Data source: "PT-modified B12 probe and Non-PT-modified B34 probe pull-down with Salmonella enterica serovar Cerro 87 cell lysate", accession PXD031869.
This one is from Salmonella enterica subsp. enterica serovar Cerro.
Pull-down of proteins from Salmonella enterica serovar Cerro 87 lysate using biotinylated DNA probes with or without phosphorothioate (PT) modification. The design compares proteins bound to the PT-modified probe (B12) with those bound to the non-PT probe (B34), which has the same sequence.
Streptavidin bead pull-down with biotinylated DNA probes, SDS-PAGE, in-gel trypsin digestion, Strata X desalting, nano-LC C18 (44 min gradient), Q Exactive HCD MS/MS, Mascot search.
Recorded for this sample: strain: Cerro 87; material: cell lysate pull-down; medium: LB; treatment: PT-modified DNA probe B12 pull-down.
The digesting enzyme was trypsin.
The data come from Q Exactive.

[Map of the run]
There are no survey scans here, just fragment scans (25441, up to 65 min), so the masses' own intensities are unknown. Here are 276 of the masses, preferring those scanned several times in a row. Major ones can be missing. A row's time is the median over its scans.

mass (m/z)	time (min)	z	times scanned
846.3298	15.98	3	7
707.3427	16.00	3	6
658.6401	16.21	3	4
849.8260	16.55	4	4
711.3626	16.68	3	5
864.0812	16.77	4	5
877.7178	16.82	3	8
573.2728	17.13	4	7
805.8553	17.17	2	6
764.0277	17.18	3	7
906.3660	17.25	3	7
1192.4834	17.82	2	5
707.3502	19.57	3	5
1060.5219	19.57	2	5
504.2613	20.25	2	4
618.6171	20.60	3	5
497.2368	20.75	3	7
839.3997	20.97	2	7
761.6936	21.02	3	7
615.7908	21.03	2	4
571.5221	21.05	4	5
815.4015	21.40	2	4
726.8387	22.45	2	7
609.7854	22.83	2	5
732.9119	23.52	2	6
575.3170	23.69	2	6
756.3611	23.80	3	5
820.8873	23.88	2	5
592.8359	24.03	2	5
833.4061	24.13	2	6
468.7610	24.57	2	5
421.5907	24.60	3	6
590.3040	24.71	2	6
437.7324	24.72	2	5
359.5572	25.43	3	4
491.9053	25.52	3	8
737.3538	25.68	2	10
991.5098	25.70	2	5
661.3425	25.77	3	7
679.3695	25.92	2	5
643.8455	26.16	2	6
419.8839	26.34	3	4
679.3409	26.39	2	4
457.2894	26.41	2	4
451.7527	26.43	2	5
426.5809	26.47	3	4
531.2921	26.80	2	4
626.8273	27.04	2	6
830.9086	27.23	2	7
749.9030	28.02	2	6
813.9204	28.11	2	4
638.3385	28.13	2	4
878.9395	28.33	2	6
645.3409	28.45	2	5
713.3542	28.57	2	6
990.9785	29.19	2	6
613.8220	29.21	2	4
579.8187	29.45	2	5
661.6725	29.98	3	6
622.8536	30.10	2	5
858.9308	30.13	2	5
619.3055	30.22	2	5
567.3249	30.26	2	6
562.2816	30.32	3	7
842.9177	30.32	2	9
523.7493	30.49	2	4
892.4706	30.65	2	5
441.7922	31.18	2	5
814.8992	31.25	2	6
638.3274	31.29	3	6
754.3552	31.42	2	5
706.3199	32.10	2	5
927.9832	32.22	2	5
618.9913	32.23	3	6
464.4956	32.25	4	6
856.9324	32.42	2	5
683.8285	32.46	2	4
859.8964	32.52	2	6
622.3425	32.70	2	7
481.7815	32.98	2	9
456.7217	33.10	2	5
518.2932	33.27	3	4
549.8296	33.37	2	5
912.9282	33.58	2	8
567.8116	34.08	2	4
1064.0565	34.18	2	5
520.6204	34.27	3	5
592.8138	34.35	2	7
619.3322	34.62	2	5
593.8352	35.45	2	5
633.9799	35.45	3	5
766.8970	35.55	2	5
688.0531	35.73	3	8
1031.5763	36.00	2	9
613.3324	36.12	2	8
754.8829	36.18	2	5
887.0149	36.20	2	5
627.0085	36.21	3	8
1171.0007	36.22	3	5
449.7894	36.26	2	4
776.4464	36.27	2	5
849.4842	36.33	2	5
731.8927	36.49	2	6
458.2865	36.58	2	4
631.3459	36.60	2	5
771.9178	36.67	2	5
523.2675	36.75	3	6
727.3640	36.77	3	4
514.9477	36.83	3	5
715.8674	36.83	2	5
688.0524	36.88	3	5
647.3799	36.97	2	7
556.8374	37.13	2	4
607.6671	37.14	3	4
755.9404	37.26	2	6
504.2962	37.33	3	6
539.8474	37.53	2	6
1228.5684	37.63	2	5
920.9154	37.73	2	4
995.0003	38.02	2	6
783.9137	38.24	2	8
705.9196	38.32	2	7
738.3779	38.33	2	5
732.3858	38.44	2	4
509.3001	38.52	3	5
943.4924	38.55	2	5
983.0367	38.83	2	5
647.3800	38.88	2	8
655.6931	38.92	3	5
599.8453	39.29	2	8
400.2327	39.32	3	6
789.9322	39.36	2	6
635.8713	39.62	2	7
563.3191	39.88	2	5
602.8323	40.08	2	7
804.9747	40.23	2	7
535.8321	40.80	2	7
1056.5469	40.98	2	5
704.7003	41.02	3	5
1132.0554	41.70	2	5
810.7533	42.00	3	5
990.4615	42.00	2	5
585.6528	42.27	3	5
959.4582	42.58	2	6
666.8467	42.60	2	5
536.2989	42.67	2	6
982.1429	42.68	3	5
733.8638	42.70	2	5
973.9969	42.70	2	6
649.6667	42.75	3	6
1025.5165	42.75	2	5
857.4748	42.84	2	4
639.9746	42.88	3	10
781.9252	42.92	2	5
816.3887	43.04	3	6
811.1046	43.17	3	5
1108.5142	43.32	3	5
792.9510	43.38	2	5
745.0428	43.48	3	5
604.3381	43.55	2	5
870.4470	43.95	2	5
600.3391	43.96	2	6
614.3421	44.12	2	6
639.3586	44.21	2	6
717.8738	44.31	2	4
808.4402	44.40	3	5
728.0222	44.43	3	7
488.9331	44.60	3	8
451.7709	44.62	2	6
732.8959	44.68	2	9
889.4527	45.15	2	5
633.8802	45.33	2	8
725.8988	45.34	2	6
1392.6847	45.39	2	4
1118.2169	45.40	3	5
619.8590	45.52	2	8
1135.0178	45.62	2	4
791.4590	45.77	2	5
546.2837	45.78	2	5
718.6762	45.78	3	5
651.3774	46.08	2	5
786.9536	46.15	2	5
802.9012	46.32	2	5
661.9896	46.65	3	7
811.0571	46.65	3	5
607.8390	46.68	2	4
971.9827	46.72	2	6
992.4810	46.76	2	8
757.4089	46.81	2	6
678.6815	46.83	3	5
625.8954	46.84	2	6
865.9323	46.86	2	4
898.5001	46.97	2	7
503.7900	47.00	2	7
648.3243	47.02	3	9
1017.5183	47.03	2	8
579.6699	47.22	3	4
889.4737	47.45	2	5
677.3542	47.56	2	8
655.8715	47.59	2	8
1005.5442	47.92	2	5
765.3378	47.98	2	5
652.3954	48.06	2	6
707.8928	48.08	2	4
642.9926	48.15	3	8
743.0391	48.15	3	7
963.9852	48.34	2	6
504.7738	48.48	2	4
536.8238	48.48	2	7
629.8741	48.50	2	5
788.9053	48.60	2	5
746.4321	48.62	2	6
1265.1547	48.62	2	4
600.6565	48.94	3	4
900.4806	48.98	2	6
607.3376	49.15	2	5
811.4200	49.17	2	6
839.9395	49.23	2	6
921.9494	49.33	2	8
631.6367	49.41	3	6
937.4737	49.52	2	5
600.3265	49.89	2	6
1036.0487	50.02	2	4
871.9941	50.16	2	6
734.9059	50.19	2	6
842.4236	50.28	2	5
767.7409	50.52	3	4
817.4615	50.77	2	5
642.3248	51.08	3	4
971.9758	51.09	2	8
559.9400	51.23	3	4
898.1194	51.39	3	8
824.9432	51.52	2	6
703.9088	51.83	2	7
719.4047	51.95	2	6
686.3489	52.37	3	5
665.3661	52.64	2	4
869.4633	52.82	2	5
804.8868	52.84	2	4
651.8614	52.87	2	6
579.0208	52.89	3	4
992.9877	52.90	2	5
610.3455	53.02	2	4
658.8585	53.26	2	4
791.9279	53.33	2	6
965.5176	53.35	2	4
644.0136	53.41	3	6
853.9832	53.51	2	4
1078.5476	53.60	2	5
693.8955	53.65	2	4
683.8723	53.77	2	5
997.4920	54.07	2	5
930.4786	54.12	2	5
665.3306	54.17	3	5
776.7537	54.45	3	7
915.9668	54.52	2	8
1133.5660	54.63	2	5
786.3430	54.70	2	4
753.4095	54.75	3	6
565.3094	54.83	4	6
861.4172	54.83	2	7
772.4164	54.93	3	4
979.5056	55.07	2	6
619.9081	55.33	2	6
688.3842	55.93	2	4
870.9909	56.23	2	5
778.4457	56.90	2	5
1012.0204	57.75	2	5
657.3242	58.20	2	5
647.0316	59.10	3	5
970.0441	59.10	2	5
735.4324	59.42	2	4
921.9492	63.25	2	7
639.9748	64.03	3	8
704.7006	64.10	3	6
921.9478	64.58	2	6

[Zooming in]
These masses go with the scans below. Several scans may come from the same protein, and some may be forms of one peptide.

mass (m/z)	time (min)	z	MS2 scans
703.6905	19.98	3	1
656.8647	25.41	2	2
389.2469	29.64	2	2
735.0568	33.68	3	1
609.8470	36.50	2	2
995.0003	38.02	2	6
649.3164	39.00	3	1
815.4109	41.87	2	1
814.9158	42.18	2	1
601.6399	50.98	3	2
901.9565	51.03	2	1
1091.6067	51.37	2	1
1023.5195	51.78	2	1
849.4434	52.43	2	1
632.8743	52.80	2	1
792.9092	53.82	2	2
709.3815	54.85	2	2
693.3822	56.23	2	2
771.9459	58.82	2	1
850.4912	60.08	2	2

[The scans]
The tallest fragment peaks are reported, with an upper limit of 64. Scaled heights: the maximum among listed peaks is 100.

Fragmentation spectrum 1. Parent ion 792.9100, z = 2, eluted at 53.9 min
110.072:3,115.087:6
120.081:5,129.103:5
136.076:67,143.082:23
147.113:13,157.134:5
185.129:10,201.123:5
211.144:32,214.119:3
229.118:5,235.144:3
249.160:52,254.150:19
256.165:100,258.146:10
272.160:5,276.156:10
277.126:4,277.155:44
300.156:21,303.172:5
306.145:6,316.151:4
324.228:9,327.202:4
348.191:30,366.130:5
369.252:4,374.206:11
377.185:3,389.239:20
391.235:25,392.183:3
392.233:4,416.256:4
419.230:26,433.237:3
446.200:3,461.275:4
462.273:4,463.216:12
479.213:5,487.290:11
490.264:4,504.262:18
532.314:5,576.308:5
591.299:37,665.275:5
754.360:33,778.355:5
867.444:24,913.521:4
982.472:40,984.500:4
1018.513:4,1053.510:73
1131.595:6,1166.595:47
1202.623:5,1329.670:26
Plausible peptides:
1) AALYLADLYSDLEK | firm
Protein: Glycosyltransferase (A6E75_09020, A0A2T9Q391)
Ion assignments: 115.087 a2; 129.103 y1-H2O; 136.076 immonium Y; 143.082 b2; 147.113 y1; 157.134 AL-CO internal; 185.129 AL internal; 201.123 DL-CO internal; 229.118 DL internal; 249.160 LY-CO internal; 256.165 b3; 258.146 y2-H2O; 276.156 y2; 277.155 LY internal; 300.156 LAD internal; 316.151 SDL internal; 348.191 ALY internal; 366.130 YSD internal; 389.239 y3; 391.235 a4; 392.183 DLY internal; 419.230 b4; 461.275 ALYL internal; 463.216 YLAD internal; 479.213 DLYS internal; 504.262 y4; 532.314 b5; 591.299 y5; 754.360 y6; 867.444 y7; 982.472 y8; 1053.510 y9; 1166.595 y10; 1329.670 y11

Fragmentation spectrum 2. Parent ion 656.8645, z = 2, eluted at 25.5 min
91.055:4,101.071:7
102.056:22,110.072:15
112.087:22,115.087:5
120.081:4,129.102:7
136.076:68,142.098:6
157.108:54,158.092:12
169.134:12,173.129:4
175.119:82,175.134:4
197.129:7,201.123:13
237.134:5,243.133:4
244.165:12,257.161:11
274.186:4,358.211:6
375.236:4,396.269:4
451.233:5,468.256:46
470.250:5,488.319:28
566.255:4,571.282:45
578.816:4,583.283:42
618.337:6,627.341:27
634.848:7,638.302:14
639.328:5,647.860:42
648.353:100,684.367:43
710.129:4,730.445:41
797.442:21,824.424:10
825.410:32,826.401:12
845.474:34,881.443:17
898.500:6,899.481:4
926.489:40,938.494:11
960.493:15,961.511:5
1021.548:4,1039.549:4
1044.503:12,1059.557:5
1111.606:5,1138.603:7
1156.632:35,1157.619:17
Plausible peptides: none found

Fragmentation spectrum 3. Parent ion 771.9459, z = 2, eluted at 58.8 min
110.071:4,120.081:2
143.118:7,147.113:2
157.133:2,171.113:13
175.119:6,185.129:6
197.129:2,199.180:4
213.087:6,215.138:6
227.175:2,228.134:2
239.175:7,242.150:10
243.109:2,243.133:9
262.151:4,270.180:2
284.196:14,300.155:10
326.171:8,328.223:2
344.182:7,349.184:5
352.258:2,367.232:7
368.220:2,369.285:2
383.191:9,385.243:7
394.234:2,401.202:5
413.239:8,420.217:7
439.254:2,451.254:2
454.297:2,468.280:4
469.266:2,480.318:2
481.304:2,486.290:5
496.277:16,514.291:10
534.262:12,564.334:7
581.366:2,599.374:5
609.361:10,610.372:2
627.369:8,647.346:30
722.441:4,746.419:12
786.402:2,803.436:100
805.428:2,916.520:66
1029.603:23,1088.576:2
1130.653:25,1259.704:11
Plausible peptides:
1) LGLETLLGVLNASSR | firm
Protein: High frequency lysogenization protein HflD homolog (hflD, Q8ZPZ5)
Ion assignments: 143.118 a2; 171.113 b2; 175.119 y1; 197.129 TL-H2O internal; 199.180 LL-CO internal; 215.138 TL internal; 227.175 LL internal; 228.134 LN internal; 243.133 LE internal; 262.151 y2; 270.180 LGV internal; 284.196 b3; 300.155 GLE internal; 326.171 LET-H2O internal; 328.223 TLL internal; 344.182 LET internal; 349.184 y3; 385.243 a4; 401.202 GLET internal; 413.239 b4; 420.217 y4; 486.290 a5; 496.277 b5-H2O; 514.291 b5; 534.262 y5; 599.374 a6; 609.361 b6-H2O; 627.369 b6; 647.346 y6; 722.441 b7-H2O; 746.419 y7; 786.402 y8-NH3; 803.436 y8; 916.520 y9; 1029.603 y10; 1130.653 y11; 1259.704 y12

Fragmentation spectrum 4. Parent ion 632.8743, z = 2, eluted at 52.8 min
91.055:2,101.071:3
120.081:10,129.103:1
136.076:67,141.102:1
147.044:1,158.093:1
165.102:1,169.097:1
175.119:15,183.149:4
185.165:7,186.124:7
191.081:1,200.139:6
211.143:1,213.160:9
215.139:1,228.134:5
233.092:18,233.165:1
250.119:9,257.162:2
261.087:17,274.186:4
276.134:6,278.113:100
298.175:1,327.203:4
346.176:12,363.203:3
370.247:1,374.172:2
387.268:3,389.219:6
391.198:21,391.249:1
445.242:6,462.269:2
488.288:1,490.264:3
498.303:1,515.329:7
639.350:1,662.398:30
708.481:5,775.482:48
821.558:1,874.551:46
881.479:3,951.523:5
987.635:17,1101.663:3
Plausible peptides:
1) YNIVIFQLVR | firm
Protein: Glycosyltransferase (A6E75_09020, A0A2T9Q391)
Ion assignments: 101.071 immonium Q; 120.081 immonium F; 136.076 immonium Y; 158.093 y1-NH3; 175.119 y1; 185.165 IV-CO internal; 200.139 NI-CO internal; 213.160 IV internal; 228.134 NI internal; 250.119 a2; 257.162 y2-NH3; 261.087 b2-NH3; 274.186 y2; 276.134 FQ internal; 278.113 b2; 327.203 NIV internal; 363.203 a3; 370.247 y3-NH3; 374.172 b3-NH3; 387.268 y3; 389.219 IFQ internal; 391.198 b3; 462.269 a4; 488.288 VIFQ internal; 490.264 b4; 498.303 y4-NH3; 515.329 y4; 662.398 y5; 775.482 y6; 874.551 y7; 987.635 y8

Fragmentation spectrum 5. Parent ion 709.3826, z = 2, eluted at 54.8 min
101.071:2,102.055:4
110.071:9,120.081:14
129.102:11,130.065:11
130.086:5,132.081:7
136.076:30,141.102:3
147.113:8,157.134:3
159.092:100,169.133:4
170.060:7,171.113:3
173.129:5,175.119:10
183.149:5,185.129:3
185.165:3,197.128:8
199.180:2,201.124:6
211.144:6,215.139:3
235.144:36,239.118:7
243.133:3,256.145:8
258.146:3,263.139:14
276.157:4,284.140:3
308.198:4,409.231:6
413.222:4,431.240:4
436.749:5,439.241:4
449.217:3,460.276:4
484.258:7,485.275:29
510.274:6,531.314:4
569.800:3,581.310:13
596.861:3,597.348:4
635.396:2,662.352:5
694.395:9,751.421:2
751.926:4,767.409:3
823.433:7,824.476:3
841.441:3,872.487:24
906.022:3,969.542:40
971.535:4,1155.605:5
Plausible peptides:
1) YVWPPLMAAIEK | firm
Protein: ATP synthase subunit b (atpF, Q7CPE4)
Ion assignments: 102.055 immonium E; 129.102 y1-H2O; 130.086 y1-NH3; 136.076 immonium Y; 147.113 y1; 157.134 AI-CO internal; 159.092 immonium W; 183.149 PL-CO internal; 185.129 AI internal; 211.144 PL internal; 215.139 IE-CO internal; 235.144 a2; 243.133 IE internal; 256.145 WP-CO internal; 258.146 y2-H2O; 263.139 b2; 276.157 y2; 284.140 WP internal; 308.198 PPL internal; 413.222 PLMA internal; 436.749 y8²⁺; 449.217 b3; 460.276 y4; 484.258 PLMAA internal; 485.275 y9²⁺; 510.274 PPLMA internal; 531.314 y5; 569.800 y10-NH3²⁺; 581.310 PPLMAA internal; 662.352 y6; 872.487 y8; 969.542 y9

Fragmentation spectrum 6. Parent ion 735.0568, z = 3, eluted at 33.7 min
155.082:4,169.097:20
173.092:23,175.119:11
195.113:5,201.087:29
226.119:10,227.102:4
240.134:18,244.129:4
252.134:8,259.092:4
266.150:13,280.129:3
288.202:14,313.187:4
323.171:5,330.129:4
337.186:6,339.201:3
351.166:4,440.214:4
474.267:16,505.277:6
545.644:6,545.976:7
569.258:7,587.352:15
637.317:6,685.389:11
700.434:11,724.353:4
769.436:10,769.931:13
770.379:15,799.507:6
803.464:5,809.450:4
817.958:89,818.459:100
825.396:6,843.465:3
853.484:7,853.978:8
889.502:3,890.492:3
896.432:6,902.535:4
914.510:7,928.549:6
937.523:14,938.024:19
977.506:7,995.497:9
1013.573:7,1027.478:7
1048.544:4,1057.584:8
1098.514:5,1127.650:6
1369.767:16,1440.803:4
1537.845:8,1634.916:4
Plausible peptides:
1) AEEPAAPPAPSKEEVLLGEIR | firm
Protein: Large-conductance mechanosensitive channel (mscL, P0A1X8)
Ion assignments: 169.097 PA internal; 173.092 a2; 175.119 y1; 195.113 PP internal; 201.087 b2; 227.102 EP internal; 240.134 PAA internal; 259.092 EE internal; 266.150 APP internal; 288.202 y2; 313.187 PSK internal; 330.129 b3; 337.186 PAAP internal; 474.267 y4; 505.277 PAAPPA internal; 569.258 b6; 587.352 y5; 685.389 y12²⁺; 700.434 y6; 769.436 y14²⁺; 769.931 y14²⁺+i; 799.507 y7; 809.450 y15-NH3²⁺; 817.958 y15²⁺; 818.459 y15²⁺+i; 853.484 y16²⁺; 853.978 y16²⁺+i; 928.549 y8; 937.523 y18²⁺; 938.024 y18²⁺+i; 1057.584 y9; 1369.767 y12; 1440.803 y13; 1537.845 y14; 1634.916 y15

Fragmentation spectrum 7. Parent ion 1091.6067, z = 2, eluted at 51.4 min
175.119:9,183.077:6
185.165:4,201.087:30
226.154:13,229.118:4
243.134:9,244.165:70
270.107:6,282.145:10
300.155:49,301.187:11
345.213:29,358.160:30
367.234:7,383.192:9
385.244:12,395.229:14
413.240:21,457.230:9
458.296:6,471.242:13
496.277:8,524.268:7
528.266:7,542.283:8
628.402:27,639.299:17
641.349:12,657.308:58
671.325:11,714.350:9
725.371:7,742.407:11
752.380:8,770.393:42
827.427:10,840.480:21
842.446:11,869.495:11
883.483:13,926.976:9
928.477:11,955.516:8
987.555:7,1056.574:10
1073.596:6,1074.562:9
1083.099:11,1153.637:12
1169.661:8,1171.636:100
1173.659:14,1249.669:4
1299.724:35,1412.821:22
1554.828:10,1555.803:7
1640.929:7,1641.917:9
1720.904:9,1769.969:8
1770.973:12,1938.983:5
Plausible peptides: no reliable match

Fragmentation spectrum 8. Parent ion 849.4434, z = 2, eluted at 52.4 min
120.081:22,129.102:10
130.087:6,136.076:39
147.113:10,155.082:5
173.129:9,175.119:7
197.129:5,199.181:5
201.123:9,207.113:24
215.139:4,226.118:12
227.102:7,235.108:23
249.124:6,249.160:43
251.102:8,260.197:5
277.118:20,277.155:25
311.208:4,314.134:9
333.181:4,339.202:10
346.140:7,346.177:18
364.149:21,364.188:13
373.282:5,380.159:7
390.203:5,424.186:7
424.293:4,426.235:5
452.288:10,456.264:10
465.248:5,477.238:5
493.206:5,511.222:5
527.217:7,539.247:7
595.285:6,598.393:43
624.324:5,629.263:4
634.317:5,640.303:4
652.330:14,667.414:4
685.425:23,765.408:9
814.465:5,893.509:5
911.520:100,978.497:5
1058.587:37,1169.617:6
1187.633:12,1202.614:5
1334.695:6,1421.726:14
Plausible peptides:
1) LYSFEFPESPGALLK | firm
Protein: L-Threonine dehydratase biosynthetic IlvA (ilvA, P20506)
Ion assignments: 120.081 immonium F; 129.102 y1-H2O; 130.087 y1-NH3; 136.076 immonium Y; 147.113 y1; 155.082 PG internal; 207.113 SF-CO internal; 226.118 PGA internal; 227.102 PE internal; 235.108 SF internal; 249.124 FE-CO internal; 249.160 a2; 251.102 YS internal; 260.197 y2; 277.118 FE internal; 277.155 b2; 314.134 PES internal; 339.202 PGAL internal; 346.140 SFE-H2O internal; 346.177 b3-H2O; 364.149 SFE internal; 364.188 b3; 373.282 y3; 424.186 FEF internal; 452.288 PGALL internal; 456.264 y9²⁺; 511.222 SFEF internal; 527.217 YSFE internal; 539.247 PESPGA internal; 598.393 y6; 640.303 b5; 667.414 y7-H2O; 685.425 y7; 814.465 y8; 893.509 y9-H2O; 911.520 y9; 1058.587 y10; 1169.617 y11-H2O; 1187.633 y11; 1334.695 y12; 1421.726 y13

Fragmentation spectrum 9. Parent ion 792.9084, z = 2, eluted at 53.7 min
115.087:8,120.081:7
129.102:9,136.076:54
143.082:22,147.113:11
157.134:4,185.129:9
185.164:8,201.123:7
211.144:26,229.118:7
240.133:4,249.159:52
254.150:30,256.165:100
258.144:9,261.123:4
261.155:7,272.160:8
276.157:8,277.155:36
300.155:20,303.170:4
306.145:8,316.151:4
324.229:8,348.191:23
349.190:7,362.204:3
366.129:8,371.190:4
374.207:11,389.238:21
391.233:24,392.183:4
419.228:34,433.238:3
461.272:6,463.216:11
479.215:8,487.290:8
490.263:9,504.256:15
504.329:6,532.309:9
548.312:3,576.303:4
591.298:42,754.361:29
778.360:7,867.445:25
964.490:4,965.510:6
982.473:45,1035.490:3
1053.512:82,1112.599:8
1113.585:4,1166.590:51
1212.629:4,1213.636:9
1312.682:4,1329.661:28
Same precursor as scan 1 and at about the same time. The peaks in common include that scan's y3, y5, y6, y7, y8, y9, y10 and y11.
Plausible peptides:
1) AALYLADLYSDLEK | firm
Protein: Glycosyltransferase (A6E75_09020, A0A2T9Q391)
Ion assignments: 115.087 a2; 129.102 y1-H2O; 136.076 immonium Y; 143.082 b2; 147.113 y1; 157.134 AL-CO internal; 185.129 AL internal; 201.123 DL-CO internal; 229.118 DL internal; 249.159 LY-CO internal; 256.165 b3; 258.144 y2-H2O; 276.157 y2; 277.155 LY internal; 300.155 LAD internal; 316.151 SDL internal; 348.191 ALY internal; 366.129 YSD internal; 389.238 y3; 391.233 a4; 392.183 DLY internal; 419.228 b4; 461.272 ALYL internal; 463.216 YLAD internal; 479.215 DLYS internal; 532.309 b5; 591.298 y5; 754.361 y6; 867.445 y7; 982.473 y8; 1035.490 y9-H2O; 1053.512 y9; 1166.590 y10; 1329.661 y11
Likely interfering peptide: GTLVTFGDVLFATNK (2+, m/z 791.92): 261.155 y2; 272.160 b3; 362.204 y3; 433.238 y4; 1212.629 y11

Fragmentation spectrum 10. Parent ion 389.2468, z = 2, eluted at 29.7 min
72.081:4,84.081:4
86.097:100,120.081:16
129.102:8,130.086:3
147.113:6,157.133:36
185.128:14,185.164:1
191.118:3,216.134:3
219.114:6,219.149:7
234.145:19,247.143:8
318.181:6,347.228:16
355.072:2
Plausible peptides:
1) LAFVLSK | tentative
Ion assignments: 72.081 immonium V; 84.081 immonium K-NH3; 86.097 immonium L/I; 120.081 immonium F; 129.102 y1-H2O; 130.086 y1-NH3; 147.113 y1; 157.133 a2; 185.128 b2; 191.118 AF-CO internal; 216.134 y2-H2O; 219.114 AF internal; 219.149 FV-CO internal; 234.145 y2; 247.143 FV internal; 318.181 AFV internal; 347.228 y3

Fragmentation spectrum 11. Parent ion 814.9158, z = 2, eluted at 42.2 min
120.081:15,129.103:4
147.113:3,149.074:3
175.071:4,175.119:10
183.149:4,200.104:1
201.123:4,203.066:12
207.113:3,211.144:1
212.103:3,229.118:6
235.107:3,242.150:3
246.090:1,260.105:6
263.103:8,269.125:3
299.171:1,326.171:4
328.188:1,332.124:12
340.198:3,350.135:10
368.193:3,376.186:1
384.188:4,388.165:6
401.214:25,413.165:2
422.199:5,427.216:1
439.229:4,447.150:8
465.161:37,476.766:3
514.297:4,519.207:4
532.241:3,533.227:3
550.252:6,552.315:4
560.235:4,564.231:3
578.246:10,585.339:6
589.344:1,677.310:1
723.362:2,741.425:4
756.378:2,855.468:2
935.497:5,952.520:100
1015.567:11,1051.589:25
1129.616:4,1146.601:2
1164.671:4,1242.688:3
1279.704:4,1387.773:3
Plausible peptides:
1) DSFDIVPNGVAIPER | firm
Protein: Glycosyltransferase (A6E75_09020, A0A2T9Q391)
Ion assignments: 120.081 immonium F; 175.071 a2; 175.119 y1; 183.149 IP-CO internal; 201.123 DI-CO internal; 203.066 b2; 207.113 SF-CO internal; 211.144 IP internal; 212.103 PN internal; 229.118 DI internal; 235.107 SF internal; 263.103 FD internal; 269.125 PNG internal; 328.188 DIV internal; 332.124 b3-H2O; 350.135 b3; 368.193 VPNG internal; 376.186 FDI internal; 384.188 y3-NH3; 401.214 y3; 439.229 PNGVA internal; 447.150 b4-H2O; 465.161 b4; 476.766 y9²⁺; 514.297 y4; 550.252 a5; 552.315 PNGVAI internal; 560.235 b5-H2O; 578.246 b5; 585.339 y5; 677.310 b6; 741.425 y7; 855.468 y8; 935.497 y9-NH3; 952.520 y9; 1051.589 y10; 1164.671 y11; 1279.704 y12

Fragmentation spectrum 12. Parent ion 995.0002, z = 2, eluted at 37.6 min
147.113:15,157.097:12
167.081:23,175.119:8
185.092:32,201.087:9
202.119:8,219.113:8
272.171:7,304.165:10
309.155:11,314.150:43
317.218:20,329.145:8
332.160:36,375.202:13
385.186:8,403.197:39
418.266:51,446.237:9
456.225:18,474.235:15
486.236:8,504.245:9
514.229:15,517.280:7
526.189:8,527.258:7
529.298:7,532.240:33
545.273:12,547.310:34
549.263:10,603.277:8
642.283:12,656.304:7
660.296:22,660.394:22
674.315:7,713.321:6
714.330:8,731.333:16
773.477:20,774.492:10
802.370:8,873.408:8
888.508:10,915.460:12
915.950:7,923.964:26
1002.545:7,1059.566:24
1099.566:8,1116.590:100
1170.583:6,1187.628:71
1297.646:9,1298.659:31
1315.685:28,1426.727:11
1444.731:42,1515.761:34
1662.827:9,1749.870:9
Plausible peptides: unassigned

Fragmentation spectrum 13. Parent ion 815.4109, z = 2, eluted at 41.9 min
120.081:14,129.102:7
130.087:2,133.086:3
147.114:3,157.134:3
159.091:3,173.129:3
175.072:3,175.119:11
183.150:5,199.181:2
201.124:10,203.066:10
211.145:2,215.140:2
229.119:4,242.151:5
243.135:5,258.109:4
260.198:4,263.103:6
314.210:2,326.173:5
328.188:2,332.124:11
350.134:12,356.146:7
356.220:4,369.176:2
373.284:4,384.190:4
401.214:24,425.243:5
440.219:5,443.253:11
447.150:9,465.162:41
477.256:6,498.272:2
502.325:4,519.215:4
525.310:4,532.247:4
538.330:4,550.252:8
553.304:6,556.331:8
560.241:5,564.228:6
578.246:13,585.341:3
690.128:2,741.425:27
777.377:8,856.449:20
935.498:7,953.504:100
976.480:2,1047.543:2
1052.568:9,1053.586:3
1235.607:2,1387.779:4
Relative to scan 11, this peptide measures about 0.99 Da heavier. Shared peaks include scan 11's b2, b3, b4, b5, y1, y3, y5 and y7. Moved by the same mass, divided by the ion's charge: that scan's y8 to 856.449, y9 to 953.504, y9²⁺ to 477.256, y10 to 1052.568.
Plausible peptides:
1) DSFDIVPN(+0.98)GVAIPER | firm
Protein: Glycosyltransferase (A6E75_09020, A0A2T9Q391)
Ion assignments: 120.081 immonium F; 175.072 a2; 175.119 y1; 183.150 IP-CO internal; 201.124 DI-CO internal; 203.066 b2; 211.145 IP internal; 229.119 DI internal; 263.103 FD internal; 328.188 DIV internal; 332.124 b3-H2O; 350.134 b3; 369.176 VPN(+0.98)G internal; 384.190 y3-NH3; 401.214 y3; 425.243 DIVP internal; 447.150 b4-H2O; 465.162 b4; 477.256 y9²⁺; 550.252 a5; 560.241 b5-H2O; 578.246 b5; 585.341 y5; 741.425 y7; 856.449 y8; 935.498 y9-H2O; 953.504 y9; 1052.568 y10

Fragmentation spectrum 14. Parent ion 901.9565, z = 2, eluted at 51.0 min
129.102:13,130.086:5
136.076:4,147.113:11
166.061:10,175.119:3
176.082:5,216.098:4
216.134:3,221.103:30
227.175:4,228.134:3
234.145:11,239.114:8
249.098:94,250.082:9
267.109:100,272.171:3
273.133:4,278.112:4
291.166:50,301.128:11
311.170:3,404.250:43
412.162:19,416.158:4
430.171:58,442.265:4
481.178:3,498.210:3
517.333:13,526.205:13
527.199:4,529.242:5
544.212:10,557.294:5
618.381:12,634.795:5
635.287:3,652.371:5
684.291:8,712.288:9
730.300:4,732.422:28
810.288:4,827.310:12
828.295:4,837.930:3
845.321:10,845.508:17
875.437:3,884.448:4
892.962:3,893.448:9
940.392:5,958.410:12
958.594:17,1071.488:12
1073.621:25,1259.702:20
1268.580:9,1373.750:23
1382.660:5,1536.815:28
Plausible peptides:
1) EHYNWDLINTIIGSK | firm
Protein: Glycosyltransferase (A6E75_09020, A0A2T9Q391)
Ion assignments: 129.102 y1-H2O; 130.086 y1-NH3; 136.076 immonium Y; 147.113 y1; 216.098 NT internal; 216.134 y2-H2O; 227.175 LI internal; 228.134 IN internal; 234.145 y2; 239.114 a2; 249.098 b2-H2O; 267.109 b2; 273.133 HY-CO internal; 278.112 YN internal; 291.166 y3; 301.128 HY internal; 404.250 y4; 412.162 b3-H2O; 416.158 NWD internal; 430.171 b3; 442.265 LINT internal; 517.333 y5; 526.205 b4-H2O; 529.242 NWDL internal; 544.212 b4; 618.381 y6; 635.287 b10-NH3²⁺; 712.288 b5-H2O; 730.300 b5; 732.422 y7; 827.310 b6-H2O; 828.295 b6-NH3; 845.321 b6; 845.508 y8; 893.448 precursor-NH3²⁺; 940.392 b7-H2O; 958.410 b7; 958.594 y9; 1071.488 b8; 1073.621 y10; 1259.702 y11; 1268.580 b10-H2O; 1373.750 y12; 1536.815 y13

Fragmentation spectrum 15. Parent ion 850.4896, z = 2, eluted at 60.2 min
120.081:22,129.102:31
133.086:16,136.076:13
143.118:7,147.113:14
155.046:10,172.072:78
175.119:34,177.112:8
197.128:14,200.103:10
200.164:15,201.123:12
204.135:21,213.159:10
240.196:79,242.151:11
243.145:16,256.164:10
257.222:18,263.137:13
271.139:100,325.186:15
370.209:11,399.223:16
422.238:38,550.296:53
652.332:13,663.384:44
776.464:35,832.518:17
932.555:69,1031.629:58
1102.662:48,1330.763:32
Plausible peptides:
1) GNVVDLAVGVIIGAAFGK | firm
Protein: Large-conductance mechanosensitive channel (mscL, P0A1X8)
Ion assignments: 120.081 immonium F; 129.102 y1-H2O; 147.113 y1; 155.046 b2-NH3; 172.072 b2; 200.103 GAA internal; 204.135 y2; 213.159 VI internal; 242.151 IGA internal; 243.145 a3; 256.164 VGV internal; 271.139 b3; 370.209 b4; 399.223 VDLA internal; 422.238 y4; 550.296 y6; 652.332 b7-NH3; 663.384 y7; 776.464 y8; 932.555 y10; 1031.629 y11; 1102.662 y12; 1330.763 y14

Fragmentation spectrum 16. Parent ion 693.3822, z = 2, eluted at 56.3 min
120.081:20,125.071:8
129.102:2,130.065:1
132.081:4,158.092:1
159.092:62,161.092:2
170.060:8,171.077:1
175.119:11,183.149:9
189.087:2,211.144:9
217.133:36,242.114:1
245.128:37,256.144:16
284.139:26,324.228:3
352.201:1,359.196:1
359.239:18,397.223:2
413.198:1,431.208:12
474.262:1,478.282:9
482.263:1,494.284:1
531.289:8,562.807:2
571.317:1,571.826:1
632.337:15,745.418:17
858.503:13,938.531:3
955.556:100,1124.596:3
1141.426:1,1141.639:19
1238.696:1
Plausible peptides:
1) FPWPLLTGDALR | firm
Protein: Glycosyltransferase (A6E75_09020, A0A2T9Q391)
Ion assignments: 120.081 immonium F; 158.092 y1-NH3; 159.092 immonium W; 175.119 y1; 183.149 PL-CO internal; 211.144 PL internal; 217.133 a2; 245.128 b2; 256.144 PW-CO internal; 284.139 PW internal; 324.228 PLL internal; 359.239 y3; 397.223 WPL internal; 413.198 b3-H2O; 431.208 b3; 474.262 y4; 478.282 y9²⁺; 531.289 y5; 562.807 y10-NH3²⁺; 571.317 y10²⁺; 632.337 y6; 745.418 y7; 858.503 y8; 938.531 y9-NH3; 955.556 y9; 1124.596 y10-NH3; 1141.639 y10; 1238.696 y11

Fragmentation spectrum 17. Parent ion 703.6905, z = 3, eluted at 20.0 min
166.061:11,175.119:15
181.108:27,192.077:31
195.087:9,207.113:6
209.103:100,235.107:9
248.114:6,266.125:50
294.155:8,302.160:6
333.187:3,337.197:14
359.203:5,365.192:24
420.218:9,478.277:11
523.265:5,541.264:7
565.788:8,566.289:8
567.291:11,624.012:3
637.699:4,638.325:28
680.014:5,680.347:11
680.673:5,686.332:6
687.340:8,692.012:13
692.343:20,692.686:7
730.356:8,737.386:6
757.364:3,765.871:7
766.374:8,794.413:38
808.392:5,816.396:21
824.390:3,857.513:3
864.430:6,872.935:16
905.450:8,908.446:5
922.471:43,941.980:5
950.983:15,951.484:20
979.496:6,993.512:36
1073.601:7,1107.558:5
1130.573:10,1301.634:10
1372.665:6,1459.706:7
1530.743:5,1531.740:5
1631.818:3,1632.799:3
Plausible peptides:
1) AHGVITASAGNHAQGVAFSSAR | firm
Protein: L-Threonine dehydratase biosynthetic IlvA (ilvA, P20506)
Ion assignments: 175.119 y1; 181.108 a2; 195.087 HG internal; 207.113 FS-CO internal; 209.103 b2; 235.107 FS internal; 248.114 b3-H2O; 266.125 b3; 294.155 HGV internal; 333.187 y3; 337.197 a4; 365.192 b4; 420.218 y4; 478.277 b5; 565.788 y11²⁺; 566.289 y11²⁺+i; 567.291 y5; 638.325 y6; 680.014 y21³⁺; 680.347 y21³⁺+i; 730.356 y15²⁺; 737.386 b8; 757.364 y16-NH3²⁺; 765.871 y16²⁺; 766.374 y16²⁺+i; 794.413 y8; 816.396 y17²⁺; 864.430 y18-NH3²⁺; 872.935 y18²⁺; 905.450 y9-NH3; 922.471 y9; 941.980 y20-H2O²⁺; 950.983 y20²⁺; 951.484 y20²⁺+i; 979.496 b11; 993.512 y10; 1130.573 y11; 1301.634 y13; 1372.665 b15; 1459.706 y15; 1530.743 y16; 1531.740 y16+i

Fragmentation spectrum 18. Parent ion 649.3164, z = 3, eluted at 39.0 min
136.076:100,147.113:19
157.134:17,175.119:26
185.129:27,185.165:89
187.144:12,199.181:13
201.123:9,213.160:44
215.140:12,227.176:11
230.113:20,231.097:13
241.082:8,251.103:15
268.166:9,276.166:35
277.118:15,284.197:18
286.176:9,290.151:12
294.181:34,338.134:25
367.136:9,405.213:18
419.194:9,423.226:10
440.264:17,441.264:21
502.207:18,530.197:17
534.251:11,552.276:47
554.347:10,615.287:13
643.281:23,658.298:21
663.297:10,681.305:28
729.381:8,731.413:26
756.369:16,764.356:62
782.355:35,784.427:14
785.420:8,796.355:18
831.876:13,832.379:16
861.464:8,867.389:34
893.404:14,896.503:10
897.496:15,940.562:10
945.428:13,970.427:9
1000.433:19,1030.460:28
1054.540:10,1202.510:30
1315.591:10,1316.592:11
Plausible peptides:
1) VLAAFELGDHEPDFETR | firm
Protein: L-Threonine dehydratase biosynthetic IlvA (ilvA, P20506)
Ion assignments: 175.119 y1; 185.165 a2; 213.160 b2; 276.166 y2; 284.197 b3; 290.151 AAF internal; 405.213 y3; 419.194 AAFE internal; 552.276 y4; 658.298 y11²⁺; 764.356 y6; 796.355 y13²⁺; 831.876 y14²⁺; 832.379 y14²⁺+i; 867.389 y15²⁺; 893.404 y7; 1030.460 y8; 1202.510 y10; 1315.591 y11; 1316.592 y11+i

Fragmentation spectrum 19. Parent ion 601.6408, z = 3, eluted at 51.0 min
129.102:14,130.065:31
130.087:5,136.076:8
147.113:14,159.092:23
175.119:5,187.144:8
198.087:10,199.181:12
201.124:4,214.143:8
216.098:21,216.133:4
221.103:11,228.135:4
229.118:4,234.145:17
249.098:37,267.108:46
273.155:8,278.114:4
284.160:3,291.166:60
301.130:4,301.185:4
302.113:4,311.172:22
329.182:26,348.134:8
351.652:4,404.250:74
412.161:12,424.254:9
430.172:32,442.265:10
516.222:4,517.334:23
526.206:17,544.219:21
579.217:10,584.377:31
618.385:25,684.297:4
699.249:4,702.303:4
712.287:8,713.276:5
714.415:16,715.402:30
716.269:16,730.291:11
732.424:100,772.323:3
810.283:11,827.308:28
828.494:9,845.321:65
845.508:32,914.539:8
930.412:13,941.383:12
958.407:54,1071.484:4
The same neutral mass as scan 14, at another charge and at about the same time. Recurring here: that scan's y1, y2, y3, y4, y5, y6, y7 and y8.
Plausible peptides:
1) EHYNWDLINTIIGSK | firm
Protein: Glycosyltransferase (A6E75_09020, A0A2T9Q391)
Ion assignments: 129.102 y1-H2O; 130.087 y1-NH3; 136.076 immonium Y; 147.113 y1; 159.092 immonium W; 198.087 NT-H2O internal; 201.124 DL-CO internal; 216.098 NT internal; 216.133 y2-H2O; 228.135 IN internal; 229.118 DL internal; 234.145 y2; 249.098 b2-H2O; 267.108 b2; 273.155 y3-H2O; 278.114 YN internal; 291.166 y3; 301.130 HY internal; 301.185 y6-NH3²⁺; 302.113 WD internal; 311.172 INT-H2O internal; 329.182 INT internal; 404.250 y4; 412.161 b3-H2O; 430.172 b3; 442.265 LINT internal; 516.222 a4; 517.334 y5; 526.206 b4-H2O; 544.219 b4; 579.217 YNWD internal; 618.385 y6; 702.303 a5; 712.287 b5-H2O; 714.415 y7-H2O; 715.402 y7-NH3; 730.291 b5; 732.424 y7; 827.308 b6-H2O; 845.321 b6; 845.508 y8; 930.412 a7; 941.383 b7-NH3; 958.407 b7; 1071.484 b8

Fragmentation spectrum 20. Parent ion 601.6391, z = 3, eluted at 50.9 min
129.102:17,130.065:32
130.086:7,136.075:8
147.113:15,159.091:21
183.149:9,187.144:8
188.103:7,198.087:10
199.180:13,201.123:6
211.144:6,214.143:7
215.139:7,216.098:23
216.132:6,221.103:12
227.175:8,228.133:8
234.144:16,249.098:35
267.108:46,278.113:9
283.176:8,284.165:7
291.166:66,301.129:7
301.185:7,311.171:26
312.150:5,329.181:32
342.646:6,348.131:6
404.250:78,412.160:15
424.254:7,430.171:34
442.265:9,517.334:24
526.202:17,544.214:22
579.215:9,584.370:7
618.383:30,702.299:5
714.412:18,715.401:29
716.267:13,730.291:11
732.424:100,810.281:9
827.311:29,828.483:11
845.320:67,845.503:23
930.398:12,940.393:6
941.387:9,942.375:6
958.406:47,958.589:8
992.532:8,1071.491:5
The same neutral mass as scan 14, at another charge and at about the same time. Shared peaks include that scan's y2, y3, y4, y5, y6, y7, y8 and y9.
Plausible peptides:
1) EHYNWDLINTIIGSK | firm
Protein: Glycosyltransferase (A6E75_09020, A0A2T9Q391)
Ion assignments: 129.102 y1-H2O; 130.086 y1-NH3; 136.075 immonium Y; 147.113 y1; 159.091 immonium W; 187.144 TI-CO internal; 188.103 NT-CO internal; 198.087 NT-H2O internal; 199.180 LI-CO internal; 215.139 TI internal; 216.098 NT internal; 216.132 y2-H2O; 227.175 LI internal; 228.133 IN internal; 234.144 y2; 249.098 b2-H2O; 267.108 b2; 278.113 YN internal; 291.166 y3; 301.129 HY internal; 311.171 INT-H2O internal; 329.181 INT internal; 404.250 y4; 412.160 b3-H2O; 430.171 b3; 442.265 LINT internal; 517.334 y5; 526.202 b4-H2O; 544.214 b4; 579.215 YNWD internal; 618.383 y6; 702.299 a5; 714.412 y7-H2O; 715.401 y7-NH3; 730.291 b5; 732.424 y7; 827.311 b6-H2O; 828.483 y8-NH3; 845.320 b6; 845.503 y8; 940.393 b7-H2O; 958.406 b7; 958.589 y9; 1071.491 b8

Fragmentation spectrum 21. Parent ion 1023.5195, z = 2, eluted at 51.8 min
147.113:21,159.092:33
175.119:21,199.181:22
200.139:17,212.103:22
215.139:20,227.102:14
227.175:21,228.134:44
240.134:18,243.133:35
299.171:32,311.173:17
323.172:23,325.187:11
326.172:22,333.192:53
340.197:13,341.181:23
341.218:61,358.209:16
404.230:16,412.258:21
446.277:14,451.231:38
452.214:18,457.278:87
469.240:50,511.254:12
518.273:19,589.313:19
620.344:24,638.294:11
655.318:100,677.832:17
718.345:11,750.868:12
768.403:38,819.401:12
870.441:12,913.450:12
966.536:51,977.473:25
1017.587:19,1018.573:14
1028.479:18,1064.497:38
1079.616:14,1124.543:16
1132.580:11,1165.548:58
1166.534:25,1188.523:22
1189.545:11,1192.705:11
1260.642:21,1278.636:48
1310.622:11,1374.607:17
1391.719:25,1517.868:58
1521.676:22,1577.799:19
Plausible peptides:
1) IINLAFWGNM(+15.99)SYYPNVK | good
Protein: Glycosyltransferase (A6E75_09020, A0A2T9Q391)
Ion assignments: 147.113 y1; 159.092 immonium W; 199.181 a2; 227.175 b2; 299.171 NLA internal; 311.173 PNV internal; 341.218 b3; 412.258 INLA internal; 457.278 y4; 518.273 LAFW internal; 620.344 y5; 870.441 y7; 1124.543 y10-CH4SO; 1188.523 y10; 1310.622 y11-CH4SO; 1374.607 y11; 1521.676 y12

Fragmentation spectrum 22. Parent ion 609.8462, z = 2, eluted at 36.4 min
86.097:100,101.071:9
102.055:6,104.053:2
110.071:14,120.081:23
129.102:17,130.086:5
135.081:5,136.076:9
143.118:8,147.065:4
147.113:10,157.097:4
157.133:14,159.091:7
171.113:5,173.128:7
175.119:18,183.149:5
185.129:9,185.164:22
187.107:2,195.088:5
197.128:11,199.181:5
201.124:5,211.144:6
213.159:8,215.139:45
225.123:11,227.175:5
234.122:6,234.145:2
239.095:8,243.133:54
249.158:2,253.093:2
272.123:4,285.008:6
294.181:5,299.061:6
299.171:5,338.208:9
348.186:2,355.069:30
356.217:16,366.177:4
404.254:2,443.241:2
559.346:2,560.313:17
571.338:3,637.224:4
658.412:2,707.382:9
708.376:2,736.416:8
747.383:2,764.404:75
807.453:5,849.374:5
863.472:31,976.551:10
Plausible peptides:
1) ELLVGFGTQVR | firm
Protein: NADH-quinone oxidoreductase subunit I (nuoI, Q7CQ51)
Ion assignments: 86.097 immonium L/I; 101.071 immonium Q; 102.055 a1; 120.081 immonium F; 129.102 VG-CO internal; 157.097 VG internal; 175.119 y1; 185.164 LV-CO internal; 199.181 LL-CO internal; 213.159 LV internal; 215.139 a2; 225.123 b2-H2O; 227.175 LL internal; 243.133 b2; 338.208 b3-H2O; 356.217 b3; 560.313 y5; 707.382 y6; 747.383 y7-NH3; 764.404 y7; 863.472 y8; 976.551 y9

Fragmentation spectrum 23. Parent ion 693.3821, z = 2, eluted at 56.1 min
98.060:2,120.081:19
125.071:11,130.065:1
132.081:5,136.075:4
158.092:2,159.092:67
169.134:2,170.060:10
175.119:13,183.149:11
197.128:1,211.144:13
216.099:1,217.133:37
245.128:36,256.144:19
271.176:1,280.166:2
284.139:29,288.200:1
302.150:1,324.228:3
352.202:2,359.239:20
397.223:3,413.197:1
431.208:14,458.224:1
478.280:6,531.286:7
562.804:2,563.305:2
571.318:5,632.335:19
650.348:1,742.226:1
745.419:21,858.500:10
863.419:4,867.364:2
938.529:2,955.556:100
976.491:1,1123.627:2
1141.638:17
Same precursor as scan 16 and at about the same time. Shared peaks include that scan's y5, y6, y7, y8, y9, y9²⁺, y10 and y10²⁺.
Plausible peptides:
1) FPWPLLTGDALR | firm
Protein: Glycosyltransferase (A6E75_09020, A0A2T9Q391)
Ion assignments: 120.081 immonium F; 158.092 y1-NH3; 159.092 immonium W; 175.119 y1; 183.149 PL-CO internal; 211.144 PL internal; 217.133 a2; 245.128 b2; 256.144 PW-CO internal; 271.176 y2-NH3; 284.139 PW internal; 288.200 y2; 324.228 PLL internal; 359.239 y3; 397.223 WPL internal; 413.197 b3-H2O; 431.208 b3; 478.280 y9²⁺; 531.286 y5; 562.804 y10-NH3²⁺; 563.305 y10-NH3²⁺+i; 571.318 y10²⁺; 632.335 y6; 745.419 y7; 858.500 y8; 938.529 y9-NH3; 955.556 y9; 1123.627 y10-H2O; 1141.638 y10

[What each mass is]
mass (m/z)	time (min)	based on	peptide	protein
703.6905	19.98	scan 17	AHGVITASAGNHAQGVAFSSAR	ilvA
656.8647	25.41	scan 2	unassigned	-
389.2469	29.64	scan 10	LAFVLSK (uncertain)	-
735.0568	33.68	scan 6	AEEPAAPPAPSKEEVLLGEIR	mscL
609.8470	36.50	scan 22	ELLVGFGTQVR	nuoI
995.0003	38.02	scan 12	unassigned	-
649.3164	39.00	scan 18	VLAAFELGDHEPDFETR	ilvA
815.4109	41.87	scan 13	DSFDIVPN(+0.98)GVAIPER	Glycosyltransferase (A0A2T9Q391)
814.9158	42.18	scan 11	DSFDIVPNGVAIPER	Glycosyltransferase (A0A2T9Q391)
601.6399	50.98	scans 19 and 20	EHYNWDLINTIIGSK	Glycosyltransferase (A0A2T9Q391)
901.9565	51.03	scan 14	EHYNWDLINTIIGSK	Glycosyltransferase (A0A2T9Q391)
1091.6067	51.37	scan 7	unassigned	-
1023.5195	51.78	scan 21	IINLAFWGNM(+15.99)SYYPNVK	Glycosyltransferase (A0A2T9Q391)
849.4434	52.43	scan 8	LYSFEFPESPGALLK	ilvA
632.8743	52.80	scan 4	YNIVIFQLVR	Glycosyltransferase (A0A2T9Q391)
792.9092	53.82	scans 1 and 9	AALYLADLYSDLEK	Glycosyltransferase (A0A2T9Q391)
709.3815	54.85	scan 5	YVWPPLMAAIEK	atpF
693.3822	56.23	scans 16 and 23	FPWPLLTGDALR	Glycosyltransferase (A0A2T9Q391)
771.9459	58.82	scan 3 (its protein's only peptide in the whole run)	LGLETLLGVLNASSR	hflD (rests on one peptide)
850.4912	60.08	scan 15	GNVVDLAVGVIIGAAFGK	mscL

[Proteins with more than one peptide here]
- Scans 1, 4, 9, 11, 13, 14, 16, 19, 20, 21 and 23: 6 peptides of Glycosyltransferase (A6E75_09020, A0A2T9Q391). These scans cover residues 11-22, 104-113, 196-210, 222-252 and 373-387 of its 387 residues.
- Scans 6 and 15: 2 peptides of Large-conductance mechanosensitive channel (mscL, P0A1X8). These scans cover residues 14-31 and 107-127 of its 137 residues.
- Scans 8, 17 and 18: 3 peptides of L-Threonine dehydratase biosynthetic IlvA (ilvA, P20506). These scans cover residues 79-100, 435-449 and 475-491 of its 514 residues.